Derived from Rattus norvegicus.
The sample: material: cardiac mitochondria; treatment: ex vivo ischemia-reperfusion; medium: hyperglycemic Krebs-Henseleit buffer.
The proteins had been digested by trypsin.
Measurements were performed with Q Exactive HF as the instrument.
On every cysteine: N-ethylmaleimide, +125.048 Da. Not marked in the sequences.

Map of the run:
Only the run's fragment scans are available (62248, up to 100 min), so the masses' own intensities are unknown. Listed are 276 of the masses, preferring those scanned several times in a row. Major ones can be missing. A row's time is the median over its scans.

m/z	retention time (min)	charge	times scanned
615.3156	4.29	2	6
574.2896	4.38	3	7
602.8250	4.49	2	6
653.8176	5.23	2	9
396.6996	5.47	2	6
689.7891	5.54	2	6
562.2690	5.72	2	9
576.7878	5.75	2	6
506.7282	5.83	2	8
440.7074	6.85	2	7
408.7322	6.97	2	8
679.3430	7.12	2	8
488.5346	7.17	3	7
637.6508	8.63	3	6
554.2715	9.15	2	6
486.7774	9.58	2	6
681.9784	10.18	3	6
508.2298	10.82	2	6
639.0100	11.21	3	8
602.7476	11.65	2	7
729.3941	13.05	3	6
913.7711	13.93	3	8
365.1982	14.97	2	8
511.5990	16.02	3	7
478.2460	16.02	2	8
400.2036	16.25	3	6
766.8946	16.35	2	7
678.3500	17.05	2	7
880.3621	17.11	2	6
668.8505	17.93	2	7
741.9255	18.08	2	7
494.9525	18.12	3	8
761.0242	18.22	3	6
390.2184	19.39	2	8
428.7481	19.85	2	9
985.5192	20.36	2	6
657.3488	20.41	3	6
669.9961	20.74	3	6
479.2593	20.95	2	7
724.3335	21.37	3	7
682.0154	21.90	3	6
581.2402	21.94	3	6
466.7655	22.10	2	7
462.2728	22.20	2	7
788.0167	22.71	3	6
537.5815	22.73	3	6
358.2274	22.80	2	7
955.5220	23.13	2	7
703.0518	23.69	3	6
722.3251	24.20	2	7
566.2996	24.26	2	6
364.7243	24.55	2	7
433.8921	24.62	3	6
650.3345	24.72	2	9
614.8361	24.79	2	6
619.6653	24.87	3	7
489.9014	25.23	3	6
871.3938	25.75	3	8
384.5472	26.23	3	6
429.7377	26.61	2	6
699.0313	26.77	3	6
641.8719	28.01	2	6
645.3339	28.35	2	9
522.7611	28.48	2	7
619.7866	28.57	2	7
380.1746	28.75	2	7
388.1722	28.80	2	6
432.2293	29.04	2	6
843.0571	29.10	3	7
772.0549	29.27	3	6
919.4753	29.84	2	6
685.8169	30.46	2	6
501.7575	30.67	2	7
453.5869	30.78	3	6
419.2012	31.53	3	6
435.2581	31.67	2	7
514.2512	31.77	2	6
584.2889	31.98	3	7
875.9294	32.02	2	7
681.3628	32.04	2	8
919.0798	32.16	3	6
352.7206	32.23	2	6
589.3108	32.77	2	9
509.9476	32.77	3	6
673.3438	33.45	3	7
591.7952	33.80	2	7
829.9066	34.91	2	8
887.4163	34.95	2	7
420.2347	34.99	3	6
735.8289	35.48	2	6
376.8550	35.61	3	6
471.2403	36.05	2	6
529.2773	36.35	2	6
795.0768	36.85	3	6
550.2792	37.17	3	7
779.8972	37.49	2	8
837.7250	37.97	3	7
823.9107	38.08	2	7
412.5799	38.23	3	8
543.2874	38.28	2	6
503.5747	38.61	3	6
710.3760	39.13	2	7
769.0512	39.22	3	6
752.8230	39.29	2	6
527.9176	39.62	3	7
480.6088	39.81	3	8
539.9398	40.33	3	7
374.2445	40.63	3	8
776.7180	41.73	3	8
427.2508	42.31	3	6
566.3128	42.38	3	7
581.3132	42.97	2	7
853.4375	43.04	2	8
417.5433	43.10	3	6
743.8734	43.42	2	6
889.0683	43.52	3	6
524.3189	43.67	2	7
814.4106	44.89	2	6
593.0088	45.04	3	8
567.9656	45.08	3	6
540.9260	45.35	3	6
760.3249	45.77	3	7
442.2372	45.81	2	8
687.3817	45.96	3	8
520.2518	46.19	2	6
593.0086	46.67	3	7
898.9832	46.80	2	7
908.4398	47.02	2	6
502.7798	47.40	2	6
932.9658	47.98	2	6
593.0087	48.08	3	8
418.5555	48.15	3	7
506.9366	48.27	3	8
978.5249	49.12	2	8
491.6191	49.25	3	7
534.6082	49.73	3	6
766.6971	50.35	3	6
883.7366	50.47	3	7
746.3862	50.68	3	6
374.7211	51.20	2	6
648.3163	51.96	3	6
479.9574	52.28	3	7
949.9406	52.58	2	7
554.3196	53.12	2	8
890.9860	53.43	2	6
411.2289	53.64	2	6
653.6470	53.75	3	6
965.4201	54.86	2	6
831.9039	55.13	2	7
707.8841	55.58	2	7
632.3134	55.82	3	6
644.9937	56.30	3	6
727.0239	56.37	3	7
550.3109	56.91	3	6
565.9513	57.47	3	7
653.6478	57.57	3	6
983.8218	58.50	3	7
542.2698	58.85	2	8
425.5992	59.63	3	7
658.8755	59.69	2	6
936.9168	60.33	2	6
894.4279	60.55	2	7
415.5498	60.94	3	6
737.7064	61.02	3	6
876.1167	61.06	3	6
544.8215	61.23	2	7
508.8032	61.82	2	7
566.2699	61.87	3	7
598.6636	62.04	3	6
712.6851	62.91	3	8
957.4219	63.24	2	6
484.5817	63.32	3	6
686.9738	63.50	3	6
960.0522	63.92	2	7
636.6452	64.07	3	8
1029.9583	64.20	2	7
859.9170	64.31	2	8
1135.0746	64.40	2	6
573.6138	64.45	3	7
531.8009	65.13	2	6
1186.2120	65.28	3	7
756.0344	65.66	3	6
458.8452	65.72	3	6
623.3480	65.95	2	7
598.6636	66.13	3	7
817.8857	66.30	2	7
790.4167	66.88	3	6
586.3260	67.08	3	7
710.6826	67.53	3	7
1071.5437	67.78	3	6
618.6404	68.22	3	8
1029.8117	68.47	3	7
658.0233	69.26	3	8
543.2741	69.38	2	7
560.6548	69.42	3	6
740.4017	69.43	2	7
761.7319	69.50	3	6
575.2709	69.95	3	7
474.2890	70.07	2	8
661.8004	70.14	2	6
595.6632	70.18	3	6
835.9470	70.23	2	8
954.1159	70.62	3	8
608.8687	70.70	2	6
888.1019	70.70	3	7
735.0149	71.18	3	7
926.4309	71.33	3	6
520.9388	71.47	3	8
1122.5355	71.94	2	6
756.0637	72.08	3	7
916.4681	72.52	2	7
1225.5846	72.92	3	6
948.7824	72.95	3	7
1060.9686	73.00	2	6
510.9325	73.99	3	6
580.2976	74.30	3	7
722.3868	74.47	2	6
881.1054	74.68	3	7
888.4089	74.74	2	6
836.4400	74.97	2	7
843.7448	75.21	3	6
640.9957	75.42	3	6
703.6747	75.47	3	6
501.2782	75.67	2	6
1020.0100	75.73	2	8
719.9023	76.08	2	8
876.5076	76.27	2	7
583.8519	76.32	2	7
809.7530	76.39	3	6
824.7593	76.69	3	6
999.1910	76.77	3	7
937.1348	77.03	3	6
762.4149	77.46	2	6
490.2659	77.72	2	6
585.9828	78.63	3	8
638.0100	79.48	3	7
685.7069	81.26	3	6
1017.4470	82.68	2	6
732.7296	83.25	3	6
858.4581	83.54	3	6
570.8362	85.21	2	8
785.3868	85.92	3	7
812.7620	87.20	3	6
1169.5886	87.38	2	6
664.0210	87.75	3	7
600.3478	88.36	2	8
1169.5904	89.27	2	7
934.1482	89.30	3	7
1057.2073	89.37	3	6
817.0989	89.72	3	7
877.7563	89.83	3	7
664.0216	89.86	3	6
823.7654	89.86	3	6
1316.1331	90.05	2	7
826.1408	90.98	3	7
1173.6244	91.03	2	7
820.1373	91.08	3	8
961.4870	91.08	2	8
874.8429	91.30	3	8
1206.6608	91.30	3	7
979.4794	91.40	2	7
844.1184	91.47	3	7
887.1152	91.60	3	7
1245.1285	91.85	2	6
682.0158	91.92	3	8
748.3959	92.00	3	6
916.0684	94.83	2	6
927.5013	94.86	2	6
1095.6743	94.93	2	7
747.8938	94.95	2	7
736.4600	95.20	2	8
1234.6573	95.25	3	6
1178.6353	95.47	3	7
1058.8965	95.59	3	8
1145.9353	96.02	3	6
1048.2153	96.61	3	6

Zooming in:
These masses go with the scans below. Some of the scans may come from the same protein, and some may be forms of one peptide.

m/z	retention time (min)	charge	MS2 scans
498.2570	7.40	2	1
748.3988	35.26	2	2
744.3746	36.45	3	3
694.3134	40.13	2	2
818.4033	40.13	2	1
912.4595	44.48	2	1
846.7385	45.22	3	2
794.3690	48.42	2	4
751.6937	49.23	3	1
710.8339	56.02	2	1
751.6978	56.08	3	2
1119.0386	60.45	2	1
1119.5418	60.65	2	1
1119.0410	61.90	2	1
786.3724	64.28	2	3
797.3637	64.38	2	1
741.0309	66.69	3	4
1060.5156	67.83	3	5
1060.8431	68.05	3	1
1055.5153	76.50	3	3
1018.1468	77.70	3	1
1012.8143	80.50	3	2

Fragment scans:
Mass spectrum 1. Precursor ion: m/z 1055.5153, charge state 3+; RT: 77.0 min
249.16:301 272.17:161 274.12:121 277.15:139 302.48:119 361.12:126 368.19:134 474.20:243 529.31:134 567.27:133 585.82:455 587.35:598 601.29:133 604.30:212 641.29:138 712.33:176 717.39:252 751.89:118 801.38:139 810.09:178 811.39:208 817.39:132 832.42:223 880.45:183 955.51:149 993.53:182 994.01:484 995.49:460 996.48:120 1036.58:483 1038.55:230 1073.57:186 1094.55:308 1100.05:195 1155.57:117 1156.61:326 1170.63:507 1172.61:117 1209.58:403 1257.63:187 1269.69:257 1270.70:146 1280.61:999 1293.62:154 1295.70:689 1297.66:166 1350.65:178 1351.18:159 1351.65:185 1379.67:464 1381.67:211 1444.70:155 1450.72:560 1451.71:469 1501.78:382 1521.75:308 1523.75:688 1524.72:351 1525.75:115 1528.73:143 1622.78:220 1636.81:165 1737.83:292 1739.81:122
Fragment ions:
- 529.31: y4
- 1073.57: y9
- 1170.63: y10
- 585.82: y10 2+
- 1501.78: y13
- 994.01: y17 2+
- 1100.05: y19 2+
- 1257.63: y22 2+
- 1350.65: y24 2+
- 277.15: b2
- 1155.57: y20-H2O 2+
- 817.39: b7-H2O
- 249.16: a2
- 567.27: internal PDPEK
Hits:
1. YLWDASVEPDPEKMPSFPPNYGLPERK as its M+2 isotope (probable)
From: NADH dehydrogenase [ubiquinone] 1 beta subcomplex subunit 7 (Ndufb7, D3ZLT1)

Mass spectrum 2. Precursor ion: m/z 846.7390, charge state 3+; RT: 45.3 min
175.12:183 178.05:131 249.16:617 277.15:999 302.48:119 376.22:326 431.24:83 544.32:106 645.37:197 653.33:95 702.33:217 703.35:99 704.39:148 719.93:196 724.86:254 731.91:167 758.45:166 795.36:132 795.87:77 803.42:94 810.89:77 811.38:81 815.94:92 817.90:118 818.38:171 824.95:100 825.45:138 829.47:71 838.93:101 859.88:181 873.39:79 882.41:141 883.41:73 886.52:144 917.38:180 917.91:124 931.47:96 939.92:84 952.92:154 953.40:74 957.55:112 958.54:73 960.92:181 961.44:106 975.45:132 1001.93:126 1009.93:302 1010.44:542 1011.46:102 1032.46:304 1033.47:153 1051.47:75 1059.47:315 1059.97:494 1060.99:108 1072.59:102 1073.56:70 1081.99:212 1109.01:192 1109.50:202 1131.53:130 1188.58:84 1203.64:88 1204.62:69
Fragment ions:
- 175.12: y1
- 431.24: y3
- 544.32: y4
- 645.37: y5
- 758.45: y6
- 886.52: y7
- 957.55: y8
- 1072.59: y9
- 803.42: b7
- 931.47: b8
- 1188.58: b10
- 795.36: y13-H2O 2+
- 795.87: y13-NH3 2+
- 859.88: y14-NH3 2+
- 1109.50: b19-H2O 2+
Hits:
1. ERVM[+15.9949]VATQQEMM[+15.9949]DAQLTLQQR (possible)
2. ERVM[+15.9949]VATQQEM[+15.9949]MDAQLTLQQR (possible)
Too few site-determining ions to place the modification firmly.
From: NADH dehydrogenase [ubiquinone] 1 beta subcomplex subunit 7 (Ndufb7, D3ZLT1)

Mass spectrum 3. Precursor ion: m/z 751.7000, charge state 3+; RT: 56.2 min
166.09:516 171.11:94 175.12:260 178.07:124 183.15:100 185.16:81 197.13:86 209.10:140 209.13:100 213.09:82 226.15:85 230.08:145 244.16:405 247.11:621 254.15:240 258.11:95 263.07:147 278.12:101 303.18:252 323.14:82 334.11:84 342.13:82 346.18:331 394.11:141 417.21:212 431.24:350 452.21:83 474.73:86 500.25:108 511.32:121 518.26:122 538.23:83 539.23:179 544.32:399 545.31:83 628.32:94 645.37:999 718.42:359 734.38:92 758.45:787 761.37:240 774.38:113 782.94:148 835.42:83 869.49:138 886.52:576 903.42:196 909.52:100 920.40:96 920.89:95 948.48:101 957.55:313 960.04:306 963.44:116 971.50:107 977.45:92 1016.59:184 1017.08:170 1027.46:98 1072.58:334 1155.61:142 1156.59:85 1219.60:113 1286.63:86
Fragment ions:
- 175.12: y1
- 303.18: y2
- 431.24: y3
- 544.32: y4
- 645.37: y5
- 758.45: y6
- 886.52: y7
- 957.55: y8
- 1072.58: y9
- 1219.60: y10
- 247.11: b2
- 346.18: b3
- 417.21: b4
- 518.26: b5
- 774.38: b7
- 903.42: b8
- 869.49: y7-NH3
- 1155.61: y10-CH4SO
- 500.25: b5-H2O
- 171.11: internal VA
- 258.11: internal QE
- 263.07: internal M[+15.9949]D
- 334.11: internal M[+15.9949]DA
- 394.11: internal MM[+15.9949]D
Hits:
1. VM[+15.9949]VATQQEMM[+15.9949]DAQLTLQQR (likely)
2. VM[+15.9949]VATQQEM[+15.9949]MDAQLTLQQR (unlikely)
Too few site-determining ions to place the modification firmly.
From: NADH dehydrogenase [ubiquinone] 1 beta subcomplex subunit 7 (Ndufb7, D3ZLT1)

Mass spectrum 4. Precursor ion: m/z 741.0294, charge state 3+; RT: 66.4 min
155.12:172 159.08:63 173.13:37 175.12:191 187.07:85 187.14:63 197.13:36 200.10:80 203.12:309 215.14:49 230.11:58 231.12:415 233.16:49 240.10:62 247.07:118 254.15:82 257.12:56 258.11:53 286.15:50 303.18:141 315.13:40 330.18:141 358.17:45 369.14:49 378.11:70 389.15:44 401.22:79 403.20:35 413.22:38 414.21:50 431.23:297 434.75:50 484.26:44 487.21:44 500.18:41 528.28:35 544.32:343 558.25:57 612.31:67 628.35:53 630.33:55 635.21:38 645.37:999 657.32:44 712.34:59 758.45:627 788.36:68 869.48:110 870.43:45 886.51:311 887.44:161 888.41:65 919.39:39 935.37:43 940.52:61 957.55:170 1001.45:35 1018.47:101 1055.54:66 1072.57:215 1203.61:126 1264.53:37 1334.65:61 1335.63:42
Fragment ions:
- 175.12: y1
- 303.18: y2
- 431.23: y3
- 544.32: y4
- 645.37: y5
- 758.45: y6
- 886.51: y7
- 957.55: y8
- 1072.57: y9
- 1203.61: y10
- 1334.65: y11
- 231.12: b2
- 330.18: b3
- 401.22: b4
- 630.33: b6
- 1018.47: b9
- 1264.53: b11
- 286.15: y2-NH3
- 413.22: y3-H2O
- 414.21: y3-NH3
- 628.35: y5-NH3
- 869.48: y7-NH3
- 940.52: y8-NH3
- 1055.54: y9-NH3
- 528.28: y9-NH3 2+
- 484.26: b5-H2O
- 612.31: b6-H2O
- 203.12: a2
- 159.08: internal DA-CO
- 187.07: internal DA
- 187.14: internal LT-CO
- 197.13: internal LT-H2O
- 200.10: internal AQ
- 215.14: internal LT
- 230.11: internal TQ
- 240.10: internal QE-H2O
- 247.07: internal MD
- 257.12: internal QQ
- 258.11: internal QE
- 315.13: internal DAQ
- 358.17: internal TQQ
- 378.11: internal MMD
- 389.15: internal QEM
- 403.20: internal MVAT
- 487.21: internal TQQE
Hits:
1. VMVATQQEMMDAQLTLQQR (confident)
From: NADH dehydrogenase [ubiquinone] 1 beta subcomplex subunit 7 (Ndufb7, D3ZLT1)

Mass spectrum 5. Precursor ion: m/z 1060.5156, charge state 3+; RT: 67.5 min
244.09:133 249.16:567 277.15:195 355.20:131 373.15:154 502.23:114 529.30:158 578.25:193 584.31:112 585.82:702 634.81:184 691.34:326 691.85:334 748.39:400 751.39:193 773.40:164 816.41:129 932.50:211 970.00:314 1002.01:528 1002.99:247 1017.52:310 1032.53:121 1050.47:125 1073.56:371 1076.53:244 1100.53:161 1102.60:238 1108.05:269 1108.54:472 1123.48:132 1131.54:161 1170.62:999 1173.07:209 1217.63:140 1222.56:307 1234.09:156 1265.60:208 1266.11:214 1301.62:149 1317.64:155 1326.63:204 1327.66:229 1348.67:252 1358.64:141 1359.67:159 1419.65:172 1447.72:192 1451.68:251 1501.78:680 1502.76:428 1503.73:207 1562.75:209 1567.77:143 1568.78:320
Fragment ions:
- 529.30: y4
- 1073.56: y9
- 1170.62: y10
- 585.82: y10 2+
- 1501.78: y13
- 751.39: y13 2+
- 1002.01: y17 2+
- 1108.05: y19 2+
- 1265.60: y22 2+
- 1358.64: y24 2+
- 1451.68: y25 2+
- 277.15: b2
- 578.25: b4
- 816.41: y14-NH3 2+
- 970.00: y17-CH4SO 2+
- 249.16: a2
- 355.20: internal PEK
- 373.15: internal WDA
- 502.23: internal PEKM[+15.9949]
Hits:
1. YLWDASVEPDPEKM[+15.9949]PSFPPNYGLPERK as its M+1 isotope (probable)
From: NADH dehydrogenase [ubiquinone] 1 beta subcomplex subunit 7 (Ndufb7, D3ZLT1)

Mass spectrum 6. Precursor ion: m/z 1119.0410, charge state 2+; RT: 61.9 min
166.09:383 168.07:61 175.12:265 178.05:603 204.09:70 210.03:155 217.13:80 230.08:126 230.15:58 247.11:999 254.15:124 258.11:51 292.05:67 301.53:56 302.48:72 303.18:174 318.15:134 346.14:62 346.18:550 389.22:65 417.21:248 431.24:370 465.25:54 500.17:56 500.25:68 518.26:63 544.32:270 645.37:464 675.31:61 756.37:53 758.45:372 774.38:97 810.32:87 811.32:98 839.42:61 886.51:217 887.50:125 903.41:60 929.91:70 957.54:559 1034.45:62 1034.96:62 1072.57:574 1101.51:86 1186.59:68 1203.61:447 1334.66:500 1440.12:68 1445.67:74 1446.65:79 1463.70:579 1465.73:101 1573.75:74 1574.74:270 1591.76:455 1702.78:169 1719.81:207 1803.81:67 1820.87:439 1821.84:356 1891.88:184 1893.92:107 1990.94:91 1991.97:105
Relative to scan 4, the neutral mass is about 16.00 Da heavier. The peaks in common include scan 4's y4, y5, y6, y7, y8, y9, y10 and y11. Shifted by that mass: that scan's b2 to 247.11, b3 to 346.18, b4 to 417.21.
Fragment ions:
- 175.12: y1
- 303.18: y2
- 431.24: y3
- 544.32: y4
- 645.37: y5
- 758.45: y6
- 886.51: y7
- 957.54: y8
- 1072.57: y9
- 1203.61: y10
- 1334.66: y11
- 1463.70: y12
- 1591.76: y13
- 1719.81: y14
- 1820.87: y15
- 1891.88: y16
- 1990.94: y17
- 247.11: b2
- 346.18: b3
- 417.21: b4
- 518.26: b5
- 774.38: b7
- 903.41: b8
- 1034.45: b9
- 1186.59: y10-NH3
- 1445.67: y12-H2O
- 1446.65: y12-NH3
- 1573.75: y13-H2O
- 1574.74: y13-NH3
- 1702.78: y14-NH3
- 1803.81: y15-NH3
- 500.25: b5-H2O
- 756.37: b7-H2O
- 839.42: b8-CH4SO
- 389.22: a4
- 258.11: internal QE
- 318.15: internal M[+15.9949]VA
Hits:
1. VM[+15.9949]VATQQEMMDAQLTLQQR (confident)
From: NADH dehydrogenase [ubiquinone] 1 beta subcomplex subunit 7 (Ndufb7, D3ZLT1)

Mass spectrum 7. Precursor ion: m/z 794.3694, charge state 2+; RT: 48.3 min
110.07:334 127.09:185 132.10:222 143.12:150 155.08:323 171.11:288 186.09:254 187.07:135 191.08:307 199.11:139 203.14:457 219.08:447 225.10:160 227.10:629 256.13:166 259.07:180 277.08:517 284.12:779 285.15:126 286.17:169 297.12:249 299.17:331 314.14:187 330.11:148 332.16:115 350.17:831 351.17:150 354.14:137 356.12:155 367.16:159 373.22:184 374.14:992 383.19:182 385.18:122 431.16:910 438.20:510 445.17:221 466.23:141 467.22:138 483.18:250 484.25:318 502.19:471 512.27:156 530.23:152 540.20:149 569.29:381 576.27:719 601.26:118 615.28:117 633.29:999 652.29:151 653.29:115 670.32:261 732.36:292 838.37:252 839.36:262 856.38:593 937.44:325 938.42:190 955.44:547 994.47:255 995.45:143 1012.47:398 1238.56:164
Fragment ions:
- 132.10: y1
- 203.14: y2
- 350.17: y3
- 576.27: y5
- 633.29: y6
- 732.36: y7
- 171.11: b2
- 299.17: b3
- 484.25: b5
- 670.32: b7
- 856.38: b9
- 955.44: b10
- 1012.47: b11
- 1238.56: b13
- 286.17: y3-CH4SO
- 332.16: y3-H2O
- 512.27: y5-CH4SO
- 569.29: y6-CH4SO
- 615.28: y6-H2O
- 466.23: b5-H2O
- 467.22: b5-NH3
- 652.29: b7-H2O
- 653.29: b7-NH3
- 838.37: b9-H2O
- 839.36: b9-NH3
- 937.44: b10-H2O
- 938.42: b10-NH3
- 994.47: b11-H2O
- 995.45: b11-NH3
- 143.12: a2
- 127.09: internal GP-CO
- 155.08: internal GP
- 186.09: internal QG
- 187.07: internal GE
- 191.08: internal M[+15.9949]A-CO
- 199.11: internal PE-CO
- 219.08: internal M[+15.9949]A
- 227.10: internal PE
- 259.07: internal EM[+15.9949]-H2O
- 277.08: internal EM[+15.9949]
- 284.12: internal GPE
- 314.14: internal QGQ
- 356.12: internal PEM[+15.9949]-H2O
- 374.14: internal PEM[+15.9949]
- 383.19: internal EVGP
- 385.18: internal AQGQ
- 431.16: internal GPEM[+15.9949]
- 445.17: internal PEM[+15.9949]A
Hits:
1. VAQGQGEGEVGPEM[+15.9949]AL (confident)
From: NADH dehydrogenase [ubiquinone] 1 beta subcomplex subunit 7 (Ndufb7, D3ZLT1)

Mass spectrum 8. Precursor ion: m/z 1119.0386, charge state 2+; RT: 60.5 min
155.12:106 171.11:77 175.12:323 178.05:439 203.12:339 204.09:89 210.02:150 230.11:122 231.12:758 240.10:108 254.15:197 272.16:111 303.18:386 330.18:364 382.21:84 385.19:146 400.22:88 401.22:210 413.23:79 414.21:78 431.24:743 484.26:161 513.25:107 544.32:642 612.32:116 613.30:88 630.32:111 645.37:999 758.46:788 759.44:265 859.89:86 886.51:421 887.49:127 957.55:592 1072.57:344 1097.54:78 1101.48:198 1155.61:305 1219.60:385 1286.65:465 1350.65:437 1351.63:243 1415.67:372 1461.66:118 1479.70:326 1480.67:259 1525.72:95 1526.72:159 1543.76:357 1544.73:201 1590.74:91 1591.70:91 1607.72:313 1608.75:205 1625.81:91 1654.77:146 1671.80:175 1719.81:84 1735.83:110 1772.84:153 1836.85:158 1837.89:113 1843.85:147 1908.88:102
The same precursor as scan 6. A modification may sit on another residue here, which would move the fragments between the two sites. Recurring here: scan 6's y2, y3, y4, y5, y6, y7, y8 and y9.
Fragment ions:
- 175.12: y1
- 303.18: y2
- 431.24: y3
- 544.32: y4
- 645.37: y5
- 758.46: y6
- 886.51: y7
- 957.55: y8
- 1072.57: y9
- 1219.60: y10
- 1350.65: y11
- 1479.70: y12
- 1735.83: y14
- 1836.85: y15
- 231.12: b2
- 330.18: b3
- 401.22: b4
- 630.32: b6
- 413.23: y3-H2O
- 414.21: y3-NH3
- 1155.61: y10-CH4SO
- 1286.65: y11-CH4SO
- 1543.76: y13-CH4SO
- 1590.74: y13-NH3
- 1671.80: y14-CH4SO
- 859.89: y14-NH3 2+
- 484.26: b5-H2O
- 612.32: b6-H2O
- 613.30: b6-NH3
- 203.12: a2
- 171.11: internal VA
- 230.11: internal TQ
- 254.15: internal VAT-H2O
- 272.16: internal VAT
- 400.22: internal VATQ
Hits:
1. VMVATQQEMM[+15.9949]DAQLTLQQR (probable)
From: NADH dehydrogenase [ubiquinone] 1 beta subcomplex subunit 7 (Ndufb7, D3ZLT1)

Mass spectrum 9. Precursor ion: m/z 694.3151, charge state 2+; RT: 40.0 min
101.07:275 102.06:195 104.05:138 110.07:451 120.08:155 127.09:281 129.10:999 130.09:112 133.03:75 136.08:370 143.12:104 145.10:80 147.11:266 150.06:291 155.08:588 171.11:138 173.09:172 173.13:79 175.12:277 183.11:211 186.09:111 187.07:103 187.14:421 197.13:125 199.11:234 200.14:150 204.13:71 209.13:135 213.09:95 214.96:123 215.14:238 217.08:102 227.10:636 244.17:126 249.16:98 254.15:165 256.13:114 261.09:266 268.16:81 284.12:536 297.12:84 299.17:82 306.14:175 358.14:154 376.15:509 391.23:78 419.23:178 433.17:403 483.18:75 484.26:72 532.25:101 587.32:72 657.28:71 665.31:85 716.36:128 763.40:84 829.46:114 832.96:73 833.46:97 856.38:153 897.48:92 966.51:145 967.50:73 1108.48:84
Compared with scan 7, this peptide measures about 200.11 Da lighter. Shared peaks include scan 7's b2, b3, b5 and b9. Moved by the same mass: scan 7's y5 to 376.15 (y3 here), y6 to 433.17 (y4 here), y7 to 532.25 (y5 here).
Fragment ions:
- 150.06: y1
- 376.15: y3
- 433.17: y4
- 532.25: y5
- 171.11: b2
- 299.17: b3
- 484.26: b5
- 856.38: b9
- 261.09: y2-H2O
- 358.14: y3-H2O
- 143.12: a2
- 101.07: imm Q
- 102.06: imm E
- 104.05: imm M
Hits:
1. VAQGQGEGEVGPEM (confident)
From: NADH dehydrogenase [ubiquinone] 1 beta subcomplex subunit 7 (Ndufb7, D3ZLT1)

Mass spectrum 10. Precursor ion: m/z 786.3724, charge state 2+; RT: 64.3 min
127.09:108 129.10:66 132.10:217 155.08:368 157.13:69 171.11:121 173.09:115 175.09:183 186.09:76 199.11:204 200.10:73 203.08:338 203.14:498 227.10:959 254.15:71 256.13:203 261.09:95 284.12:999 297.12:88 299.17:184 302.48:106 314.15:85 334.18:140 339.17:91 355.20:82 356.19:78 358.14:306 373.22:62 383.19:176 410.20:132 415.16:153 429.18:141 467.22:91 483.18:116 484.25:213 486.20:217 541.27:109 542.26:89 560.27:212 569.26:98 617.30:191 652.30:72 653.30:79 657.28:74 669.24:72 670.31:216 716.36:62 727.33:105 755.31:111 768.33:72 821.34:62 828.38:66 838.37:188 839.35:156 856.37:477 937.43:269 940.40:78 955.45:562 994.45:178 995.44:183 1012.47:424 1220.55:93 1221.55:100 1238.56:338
Against scan 7, the neutral mass is about 15.99 Da lighter. Recurring here: that scan's b5, b7, b9, b10, b11, b13, y1 and y2. Shifted by that mass: scan 7's y3 to 334.18, y5 to 560.27, y6 to 617.30, y7 to 716.36.
Fragment ions:
- 132.10: y1
- 203.14: y2
- 334.18: y3
- 560.27: y5
- 617.30: y6
- 716.36: y7
- 171.11: b2
- 299.17: b3
- 356.19: b4
- 484.25: b5
- 541.27: b6
- 670.31: b7
- 727.33: b8
- 856.37: b9
- 955.45: b10
- 1012.47: b11
- 1238.56: b13
- 542.26: y5-H2O
- 339.17: b4-NH3
- 467.22: b5-NH3
- 652.30: b7-H2O
- 838.37: b9-H2O
- 839.35: b9-NH3
- 937.43: b10-H2O
- 994.45: b11-H2O
- 995.44: b11-NH3
- 1220.55: b13-H2O
- 1221.55: b13-NH3
- 828.38: a9
- 127.09: internal GP-CO
- 155.08: internal GP
- 175.09: internal MA-CO
- 186.09: internal QG
- 199.11: internal PE-CO
- 200.10: internal AQ
- 203.08: internal MA
- 227.10: internal PE
- 254.15: internal VGP
- 261.09: internal EM
- 284.12: internal GPE
- 314.15: internal QGQ
- 358.14: internal PEM
- 383.19: internal EVGP
- 415.16: internal GPEM
- 429.18: internal PEMA
Hits:
1. VAQGQGEGEVGPEMAL (confident)
From: NADH dehydrogenase [ubiquinone] 1 beta subcomplex subunit 7 (Ndufb7, D3ZLT1)

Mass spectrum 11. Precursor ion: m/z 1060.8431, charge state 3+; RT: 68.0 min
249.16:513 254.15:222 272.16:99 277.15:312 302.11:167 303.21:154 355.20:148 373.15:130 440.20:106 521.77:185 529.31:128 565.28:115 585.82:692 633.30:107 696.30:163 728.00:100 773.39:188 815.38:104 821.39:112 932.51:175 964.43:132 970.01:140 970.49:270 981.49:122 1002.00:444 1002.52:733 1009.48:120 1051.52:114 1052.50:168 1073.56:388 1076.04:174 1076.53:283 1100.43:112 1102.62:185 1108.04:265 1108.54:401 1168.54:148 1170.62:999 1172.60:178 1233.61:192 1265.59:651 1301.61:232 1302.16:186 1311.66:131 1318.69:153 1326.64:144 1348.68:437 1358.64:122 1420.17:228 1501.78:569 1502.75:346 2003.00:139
Fragment ions:
- 303.21: y2
- 529.31: y4
- 1073.56: y9
- 1170.62: y10
- 585.82: y10 2+
- 1501.78: y13
- 2003.00: y17
- 1002.00: y17 2+
- 1108.04: y19 2+
- 1265.59: y22 2+
- 1358.64: y24 2+
- 277.15: b2
- 964.43: b8
- 1076.04: y19-CH4SO 2+
- 1233.61: y22-CH4SO 2+
- 1326.64: y24-CH4SO 2+
- 249.16: a2
- 302.11: internal WD
- 373.15: internal WDA
- 1076.53: y19-CH4SO 2+ 13C
- 1108.54: y19 2+ 13C
Hits:
1. YLWDASVEPDPEKM[+15.9949]PSFPPNYGLPERK as its M+2 isotope (probable)
From: NADH dehydrogenase [ubiquinone] 1 beta subcomplex subunit 7 (Ndufb7, D3ZLT1)

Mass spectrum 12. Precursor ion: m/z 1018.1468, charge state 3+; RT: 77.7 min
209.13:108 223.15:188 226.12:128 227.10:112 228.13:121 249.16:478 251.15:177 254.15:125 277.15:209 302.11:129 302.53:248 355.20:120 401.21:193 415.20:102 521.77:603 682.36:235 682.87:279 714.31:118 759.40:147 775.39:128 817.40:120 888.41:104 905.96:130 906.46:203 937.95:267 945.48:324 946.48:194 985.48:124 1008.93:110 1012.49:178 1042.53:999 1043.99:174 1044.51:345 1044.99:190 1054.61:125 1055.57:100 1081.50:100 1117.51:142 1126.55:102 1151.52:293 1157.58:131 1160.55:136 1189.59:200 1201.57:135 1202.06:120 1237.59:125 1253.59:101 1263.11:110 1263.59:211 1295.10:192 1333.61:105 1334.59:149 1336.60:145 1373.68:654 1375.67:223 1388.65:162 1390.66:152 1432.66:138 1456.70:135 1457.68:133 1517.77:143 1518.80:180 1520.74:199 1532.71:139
Fragment ions:
- 401.21: y3
- 945.48: y8
- 1042.53: y9
- 521.77: y9 2+
- 1189.59: y10
- 1373.68: y12
- 1520.74: y13
- 937.95: y16 2+
- 1043.99: y18 2+
- 1201.57: y21 2+
- 277.15: b2
- 905.96: y16-CH4SO 2+
- 249.16: a2
- 355.20: internal PEK
- 415.20: internal LWD
- 714.31: internal PDPEKM[+15.9949]
- 906.46: y16-CH4SO 2+ 13C
Hits:
1. YLWDASVEPDPEKM[+15.9949]PSFPPNYGLPER as its M+2 isotope (probable)
From: NADH dehydrogenase [ubiquinone] 1 beta subcomplex subunit 7 (Ndufb7, D3ZLT1)

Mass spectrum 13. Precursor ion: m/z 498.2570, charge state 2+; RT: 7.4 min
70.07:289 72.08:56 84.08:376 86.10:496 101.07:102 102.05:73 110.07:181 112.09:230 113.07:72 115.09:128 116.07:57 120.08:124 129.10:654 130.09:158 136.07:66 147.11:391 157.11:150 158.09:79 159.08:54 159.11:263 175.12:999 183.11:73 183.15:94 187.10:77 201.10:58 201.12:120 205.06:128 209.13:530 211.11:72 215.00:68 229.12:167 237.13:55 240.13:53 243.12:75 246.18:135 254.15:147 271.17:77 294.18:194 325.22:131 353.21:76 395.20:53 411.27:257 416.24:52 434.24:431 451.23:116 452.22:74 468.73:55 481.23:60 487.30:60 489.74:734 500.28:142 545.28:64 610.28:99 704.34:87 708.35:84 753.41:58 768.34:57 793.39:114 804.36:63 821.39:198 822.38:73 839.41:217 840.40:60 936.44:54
Fragment ions:
- 175.12: y1
- 451.23: y3
- 839.41: y6
- 416.24: b3
- 545.28: b4
- 821.39: b6
- 157.11: y1-H2O
- 158.09: y1-NH3
- 822.38: y6-NH3
- 804.36: b6-NH3
- 489.74: p-NH3 2+
- 84.08: imm K-NH3
- 102.05: imm E
- 112.09: imm R-NH3
- 120.08: imm F
Hits:
1. RMKEFER (confident)
From: NADH dehydrogenase [ubiquinone] 1 beta subcomplex subunit 7 (Ndufb7, D3ZLT1)

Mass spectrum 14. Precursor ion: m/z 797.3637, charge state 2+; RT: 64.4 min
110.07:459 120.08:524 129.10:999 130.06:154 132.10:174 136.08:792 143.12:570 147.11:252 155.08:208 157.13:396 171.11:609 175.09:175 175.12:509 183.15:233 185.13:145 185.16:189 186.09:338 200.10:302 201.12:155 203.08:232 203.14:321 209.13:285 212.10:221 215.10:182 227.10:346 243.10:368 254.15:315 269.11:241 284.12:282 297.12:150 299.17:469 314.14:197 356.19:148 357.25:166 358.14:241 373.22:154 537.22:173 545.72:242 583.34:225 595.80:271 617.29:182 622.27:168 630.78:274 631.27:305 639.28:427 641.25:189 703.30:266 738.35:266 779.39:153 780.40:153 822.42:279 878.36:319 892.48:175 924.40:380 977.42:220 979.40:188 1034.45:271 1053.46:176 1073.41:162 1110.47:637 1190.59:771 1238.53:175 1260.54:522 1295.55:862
Relative to scan 10, this peptide measures about 21.98 Da heavier. The peaks in common include that scan's b2, b3, b4, y1, y2 and y6. Moved by the same mass: scan 10's b9 to 878.36, b10 to 977.42, b11 to 1034.45, b13 to 1260.54.
Fragment ions:
- 132.10: y1
- 203.14: y2
- 617.29: y6
- 924.40: y9
- 1053.46: y10
- 1110.47: y11
- 1238.53: y12
- 1295.55: y13
- 171.11: b2
- 299.17: b3
- 356.19: b4
- 878.36: b9
- 977.42: b10
- 1034.45: b11
- 1260.54: b13
- 185.13: y2-H2O
- 143.12: a2
- 254.15: internal VGP
- 284.12: internal GPE
- 314.14: internal QGQ
- 358.14: internal PEM
Hits:
1. VAQGQGEGEVGPEMAL and a sodium ion in place of a proton (+21.982 Da), position not fixed by the fragments (probable)
From: NADH dehydrogenase [ubiquinone] 1 beta subcomplex subunit 7 (Ndufb7, D3ZLT1)

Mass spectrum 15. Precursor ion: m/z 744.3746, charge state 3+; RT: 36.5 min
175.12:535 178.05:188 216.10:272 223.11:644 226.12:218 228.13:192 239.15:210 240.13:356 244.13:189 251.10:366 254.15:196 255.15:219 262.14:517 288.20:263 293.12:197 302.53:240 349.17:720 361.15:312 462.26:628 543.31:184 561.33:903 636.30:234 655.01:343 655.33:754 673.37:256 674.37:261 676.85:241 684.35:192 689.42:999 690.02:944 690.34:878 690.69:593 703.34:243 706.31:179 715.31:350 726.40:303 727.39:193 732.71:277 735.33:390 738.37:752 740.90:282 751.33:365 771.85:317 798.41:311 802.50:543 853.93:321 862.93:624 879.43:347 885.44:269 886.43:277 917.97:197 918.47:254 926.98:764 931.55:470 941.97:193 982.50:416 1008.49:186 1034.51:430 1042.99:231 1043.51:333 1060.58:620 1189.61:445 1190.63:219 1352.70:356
Fragment ions: none
Hits: no reliable match

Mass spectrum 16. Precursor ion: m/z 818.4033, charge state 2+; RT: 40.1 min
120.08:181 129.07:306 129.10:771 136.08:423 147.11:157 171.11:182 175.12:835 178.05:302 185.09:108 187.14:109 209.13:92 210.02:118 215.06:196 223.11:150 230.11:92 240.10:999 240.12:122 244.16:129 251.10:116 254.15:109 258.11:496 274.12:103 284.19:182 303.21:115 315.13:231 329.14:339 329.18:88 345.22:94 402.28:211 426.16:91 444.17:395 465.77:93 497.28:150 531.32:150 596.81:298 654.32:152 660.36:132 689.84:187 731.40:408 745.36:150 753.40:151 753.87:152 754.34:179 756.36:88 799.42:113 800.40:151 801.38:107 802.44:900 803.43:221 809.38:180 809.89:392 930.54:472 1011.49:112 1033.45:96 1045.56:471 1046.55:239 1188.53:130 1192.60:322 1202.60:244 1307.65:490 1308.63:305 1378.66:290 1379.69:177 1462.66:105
Fragment ions:
- 175.12: y1
- 303.21: y2
- 402.28: y3
- 531.32: y4
- 660.36: y5
- 731.40: y6
- 802.44: y7
- 930.54: y8
- 465.77: y8 2+
- 1045.56: y9
- 1192.60: y10
- 596.81: y10 2+
- 1307.65: y11
- 654.32: y11 2+
- 1378.66: y12
- 689.84: y12 2+
- 753.87: y13 2+
- 258.11: b2
- 329.14: b3
- 444.17: b4
- 745.36: y13-NH3 2+
- 240.10: b2-H2O
- 426.16: b4-H2O
- 230.11: a2
- 809.38: p-H2O 2+
- 809.89: p-NH3 2+
- 315.13: internal QAD
- 120.08: imm F
Hits:
1. [+42.0106]-SQADFDKAAEEVKR (confident)
From: Acyl-CoA-binding protein (Dbi, P11030)

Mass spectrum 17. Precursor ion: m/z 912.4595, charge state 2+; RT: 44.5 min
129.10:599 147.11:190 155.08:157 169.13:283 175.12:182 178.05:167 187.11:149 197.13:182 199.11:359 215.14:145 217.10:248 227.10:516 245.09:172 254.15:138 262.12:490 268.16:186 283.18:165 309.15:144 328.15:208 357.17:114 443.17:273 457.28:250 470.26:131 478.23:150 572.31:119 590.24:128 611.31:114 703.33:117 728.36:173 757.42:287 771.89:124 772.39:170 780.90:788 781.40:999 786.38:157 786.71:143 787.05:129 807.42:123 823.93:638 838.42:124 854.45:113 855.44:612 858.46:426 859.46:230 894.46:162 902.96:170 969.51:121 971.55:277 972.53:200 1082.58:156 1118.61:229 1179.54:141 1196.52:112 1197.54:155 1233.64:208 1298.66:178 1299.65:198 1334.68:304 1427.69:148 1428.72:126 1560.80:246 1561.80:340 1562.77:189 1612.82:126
Fragment ions: none
Hits: unidentified

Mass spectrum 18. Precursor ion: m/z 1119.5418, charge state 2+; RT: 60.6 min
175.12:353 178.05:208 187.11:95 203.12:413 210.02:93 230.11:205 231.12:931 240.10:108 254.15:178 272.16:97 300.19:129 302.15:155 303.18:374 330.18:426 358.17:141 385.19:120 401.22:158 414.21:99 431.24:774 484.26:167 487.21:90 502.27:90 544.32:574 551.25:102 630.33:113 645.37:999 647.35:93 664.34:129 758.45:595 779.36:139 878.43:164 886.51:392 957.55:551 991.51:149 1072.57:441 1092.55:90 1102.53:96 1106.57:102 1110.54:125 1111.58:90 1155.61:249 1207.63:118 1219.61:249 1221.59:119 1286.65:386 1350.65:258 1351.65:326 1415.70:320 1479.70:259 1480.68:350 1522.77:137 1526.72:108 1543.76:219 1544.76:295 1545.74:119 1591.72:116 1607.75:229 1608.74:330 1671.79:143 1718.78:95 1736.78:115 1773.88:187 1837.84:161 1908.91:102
Fragment ions:
- 175.12: y1
- 303.18: y2
- 431.24: y3
- 544.32: y4
- 645.37: y5
- 758.45: y6
- 886.51: y7
- 957.55: y8
- 1072.57: y9
- 1219.61: y10
- 1350.65: y11
- 1479.70: y12
- 1607.75: y13
- 231.12: b2
- 330.18: b3
- 401.22: b4
- 502.27: b5
- 630.33: b6
- 414.21: y3-NH3
- 1155.61: y10-CH4SO
- 1286.65: y11-CH4SO
- 1543.76: y13-CH4SO
- 1718.78: y14-NH3
- 484.26: b5-H2O
- 203.12: a2
- 230.11: internal TQ
- 254.15: internal VAT-H2O
- 272.16: internal VAT
- 302.15: internal MVA
- 358.17: internal TQQ
- 1351.65: y11 13C
- 1544.76: y13-CH4SO 13C
Hits:
1. VMVATQQEMM[+15.9949]DAQLTLQQR as its M+1 isotope (possible)
2. VMVATQQ[+0.9840]EMM[+15.9949]DAQLTLQQR (possible)
A deamidated peptide is hard to tell from a heavier isotope of the unmodified one.
From: NADH dehydrogenase [ubiquinone] 1 beta subcomplex subunit 7 (Ndufb7, D3ZLT1)

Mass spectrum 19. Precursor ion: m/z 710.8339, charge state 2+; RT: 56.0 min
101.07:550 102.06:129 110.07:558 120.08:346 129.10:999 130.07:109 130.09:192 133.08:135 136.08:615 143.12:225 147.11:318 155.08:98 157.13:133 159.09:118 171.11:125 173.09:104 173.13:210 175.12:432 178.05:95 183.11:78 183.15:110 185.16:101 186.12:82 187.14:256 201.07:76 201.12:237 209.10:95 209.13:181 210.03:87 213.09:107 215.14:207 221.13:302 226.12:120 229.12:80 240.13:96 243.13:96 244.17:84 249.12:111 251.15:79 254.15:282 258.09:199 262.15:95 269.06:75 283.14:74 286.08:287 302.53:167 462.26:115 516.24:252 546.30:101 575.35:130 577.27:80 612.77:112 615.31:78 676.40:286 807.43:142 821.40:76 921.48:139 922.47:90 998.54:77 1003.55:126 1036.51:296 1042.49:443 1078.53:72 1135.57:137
Fragment ions:
- 175.12: y1
- 262.15: y2
- 462.26: y4
- 575.35: y5
- 676.40: y6
- 807.43: y7
- 921.48: y8
- 1036.51: y9
- 1135.57: y10
- 286.08: b2
- 258.09: a2
Hits:
1. GCVDNMTLTVSR (confident)
From: PDZ and LIM domain protein 1 (Pdlim1, P52944)

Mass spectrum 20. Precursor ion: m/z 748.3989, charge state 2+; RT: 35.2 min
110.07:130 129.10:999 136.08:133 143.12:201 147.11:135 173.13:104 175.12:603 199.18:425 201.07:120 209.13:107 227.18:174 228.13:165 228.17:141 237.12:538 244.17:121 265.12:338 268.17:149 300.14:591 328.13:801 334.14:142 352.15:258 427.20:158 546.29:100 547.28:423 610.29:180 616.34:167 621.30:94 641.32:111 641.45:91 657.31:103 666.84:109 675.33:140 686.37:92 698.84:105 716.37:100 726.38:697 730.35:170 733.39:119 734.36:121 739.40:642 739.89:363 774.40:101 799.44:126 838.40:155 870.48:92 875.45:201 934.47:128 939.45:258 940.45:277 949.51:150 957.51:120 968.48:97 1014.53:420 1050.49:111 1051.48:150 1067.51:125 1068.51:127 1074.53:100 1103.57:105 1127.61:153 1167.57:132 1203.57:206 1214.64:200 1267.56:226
Fragment ions: none
Hits: unassigned
Several fragments fit a peptide of similar m/z: VCVQTVESGAM[+15.9949]TK, charge 2, m/z 747.35; its peaks: y1 147.11, b2 328.13, b3 427.20, y6 610.29, y8 838.40, y9 939.45, y10 1067.51

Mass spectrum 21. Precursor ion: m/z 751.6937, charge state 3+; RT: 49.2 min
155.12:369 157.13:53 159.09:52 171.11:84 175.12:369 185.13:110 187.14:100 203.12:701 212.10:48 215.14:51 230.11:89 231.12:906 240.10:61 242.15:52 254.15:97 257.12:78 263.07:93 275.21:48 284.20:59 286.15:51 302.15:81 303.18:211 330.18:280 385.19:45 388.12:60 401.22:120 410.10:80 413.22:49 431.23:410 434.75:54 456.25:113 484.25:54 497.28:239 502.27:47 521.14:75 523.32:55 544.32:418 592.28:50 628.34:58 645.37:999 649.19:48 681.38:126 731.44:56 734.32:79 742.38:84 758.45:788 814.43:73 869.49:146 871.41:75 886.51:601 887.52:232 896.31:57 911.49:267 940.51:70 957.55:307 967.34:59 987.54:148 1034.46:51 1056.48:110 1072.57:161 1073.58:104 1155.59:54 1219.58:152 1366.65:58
Compared with scan 6, the neutral mass is about 15.99 Da heavier. The peaks in common include scan 6's y2, y3, y4, y5, y6, y7, y8 and y9.
Fragment ions:
- 175.12: y1
- 303.18: y2
- 431.23: y3
- 544.32: y4
- 645.37: y5
- 758.45: y6
- 886.51: y7
- 957.55: y8
- 1072.57: y9
- 1366.65: y11
- 231.12: b2
- 330.18: b3
- 401.22: b4
- 502.27: b5
- 1034.46: b9
- 286.15: y2-NH3
- 413.22: y3-H2O
- 628.34: y5-NH3
- 434.75: y7-H2O 2+
- 484.25: b5-H2O
- 203.12: a2
- 171.11: internal VA
- 187.14: internal LT-CO
- 212.10: internal TQ-H2O
- 215.14: internal LT
- 230.11: internal TQ
- 242.15: internal QL
- 257.12: internal QQ
- 263.07: internal M[+15.9949]D
- 302.15: internal MVA
- 410.10: internal M[+15.9949]M[+15.9949]D
Hits:
1. VMVATQQEM[+15.9949]M[+15.9949]DAQLTLQQR (confident)
From: NADH dehydrogenase [ubiquinone] 1 beta subcomplex subunit 7 (Ndufb7, D3ZLT1)

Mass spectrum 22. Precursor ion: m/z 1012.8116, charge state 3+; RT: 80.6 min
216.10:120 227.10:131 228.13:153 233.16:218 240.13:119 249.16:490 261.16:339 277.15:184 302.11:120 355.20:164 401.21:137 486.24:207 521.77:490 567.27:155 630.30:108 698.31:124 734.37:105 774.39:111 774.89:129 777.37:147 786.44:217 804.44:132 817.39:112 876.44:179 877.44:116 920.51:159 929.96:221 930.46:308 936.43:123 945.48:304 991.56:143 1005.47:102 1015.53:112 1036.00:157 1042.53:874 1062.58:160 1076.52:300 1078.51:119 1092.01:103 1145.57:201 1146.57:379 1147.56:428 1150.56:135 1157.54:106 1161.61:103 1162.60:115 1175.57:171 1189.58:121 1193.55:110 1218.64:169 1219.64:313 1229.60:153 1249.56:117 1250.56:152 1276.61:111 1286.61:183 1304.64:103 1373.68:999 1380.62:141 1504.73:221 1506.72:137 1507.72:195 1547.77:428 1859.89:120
Fragment ions:
- 401.21: y3
- 734.37: y6
- 945.48: y8
- 1042.53: y9
- 521.77: y9 2+
- 1189.58: y10
- 1276.61: y11
- 1373.68: y12
- 1504.73: y13
- 929.96: y16 2+
- 1036.00: y18 2+
- 1193.55: y21 2+
- 1286.61: y23 2+
- 277.15: b2
- 630.30: y11-NH3 2+
- 1092.01: y19-NH3 2+
- 817.39: b7-H2O
- 249.16: a2
- 355.20: internal PEK
- 486.24: internal LWDA
- 567.27: internal PDPEK
- 930.46: y16 2+ 13C
Hits:
1. YLWDASVEPDPEKMPSFPPNYGLPER as its M+2 isotope (confident)
From: NADH dehydrogenase [ubiquinone] 1 beta subcomplex subunit 7 (Ndufb7, D3ZLT1)

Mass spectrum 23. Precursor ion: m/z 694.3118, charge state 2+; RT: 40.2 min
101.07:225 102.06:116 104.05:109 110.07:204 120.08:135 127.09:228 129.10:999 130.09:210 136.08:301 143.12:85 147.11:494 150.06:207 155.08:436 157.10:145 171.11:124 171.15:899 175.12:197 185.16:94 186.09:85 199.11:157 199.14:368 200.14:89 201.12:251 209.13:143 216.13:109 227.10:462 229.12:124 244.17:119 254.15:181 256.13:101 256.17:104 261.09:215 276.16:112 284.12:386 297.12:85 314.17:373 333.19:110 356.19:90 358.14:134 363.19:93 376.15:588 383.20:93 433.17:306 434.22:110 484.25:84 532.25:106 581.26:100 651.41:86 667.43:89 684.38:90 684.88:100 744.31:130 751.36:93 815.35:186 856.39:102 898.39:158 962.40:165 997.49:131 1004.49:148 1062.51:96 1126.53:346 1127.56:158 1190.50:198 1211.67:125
Same precursor as scan 9 and at about the same time. Shared peaks include that scan's b2, b5, b9, y1, y3, y4 and y5.
Fragment ions:
- 150.06: y1
- 376.15: y3
- 433.17: y4
- 532.25: y5
- 171.11: b2
- 356.19: b4
- 484.25: b5
- 856.39: b9
- 261.09: y2-H2O
- 358.14: y3-H2O
- 143.12: a2
- 101.07: imm Q
- 102.06: imm E
- 104.05: imm M
Hits:
1. VAQGQGEGEVGPEM (confident)
From: NADH dehydrogenase [ubiquinone] 1 beta subcomplex subunit 7 (Ndufb7, D3ZLT1)

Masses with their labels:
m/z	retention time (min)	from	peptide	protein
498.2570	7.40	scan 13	RMKEFER	Ndufb7
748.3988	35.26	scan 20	unlabelled	-
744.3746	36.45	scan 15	unlabelled	-
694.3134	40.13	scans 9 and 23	VAQGQGEGEVGPEM	Ndufb7
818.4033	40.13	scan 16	[+42.0106]-SQADFDKAAEEVKR	Dbi
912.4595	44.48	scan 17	unlabelled	-
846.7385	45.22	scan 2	ERVM[+15.9949]VATQQEMM[+15.9949]DAQLTLQQR (site uncertain)	Ndufb7
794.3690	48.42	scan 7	VAQGQGEGEVGPEM[+15.9949]AL	Ndufb7
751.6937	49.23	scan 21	VMVATQQEM[+15.9949]M[+15.9949]DAQLTLQQR	Ndufb7
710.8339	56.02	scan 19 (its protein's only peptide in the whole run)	GCVDNMTLTVSR	Pdlim1 (rests on one peptide)
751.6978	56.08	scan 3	VM[+15.9949]VATQQEMM[+15.9949]DAQLTLQQR (site uncertain)	Ndufb7
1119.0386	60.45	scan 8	VMVATQQEMM[+15.9949]DAQLTLQQR	Ndufb7
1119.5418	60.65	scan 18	VMVATQQEMM[+15.9949]DAQLTLQQR as its M+1 isotope (uncertain)	Ndufb7
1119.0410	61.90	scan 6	VM[+15.9949]VATQQEMMDAQLTLQQR	Ndufb7
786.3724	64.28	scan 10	VAQGQGEGEVGPEMAL	Ndufb7
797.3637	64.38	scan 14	VAQGQGEGEVGPEMAL and a sodium ion in place of a proton (+21.982 Da), position not fixed by the fragments	Ndufb7
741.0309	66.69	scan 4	VMVATQQEMMDAQLTLQQR	Ndufb7
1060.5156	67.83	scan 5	YLWDASVEPDPEKM[+15.9949]PSFPPNYGLPERK as its M+1 isotope	Ndufb7
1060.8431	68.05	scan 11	YLWDASVEPDPEKM[+15.9949]PSFPPNYGLPERK as its M+2 isotope	Ndufb7
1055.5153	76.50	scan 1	YLWDASVEPDPEKMPSFPPNYGLPERK as its M+2 isotope	Ndufb7
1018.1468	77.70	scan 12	YLWDASVEPDPEKM[+15.9949]PSFPPNYGLPER as its M+2 isotope	Ndufb7
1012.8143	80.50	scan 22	YLWDASVEPDPEKMPSFPPNYGLPER as its M+2 isotope	Ndufb7

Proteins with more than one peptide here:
- Scans 1, 2, 3, 4, 5, 6, 7, 8, 9, 10, 11, 12, 13, 14, 18, 21, 22 and 23: 7 peptides of NADH dehydrogenase [ubiquinone] 1 beta subcomplex subunit 7 (Ndufb7, D3ZLT1). These scans cover residues 9-56, 98-104 and 122-137 of its 137 residues.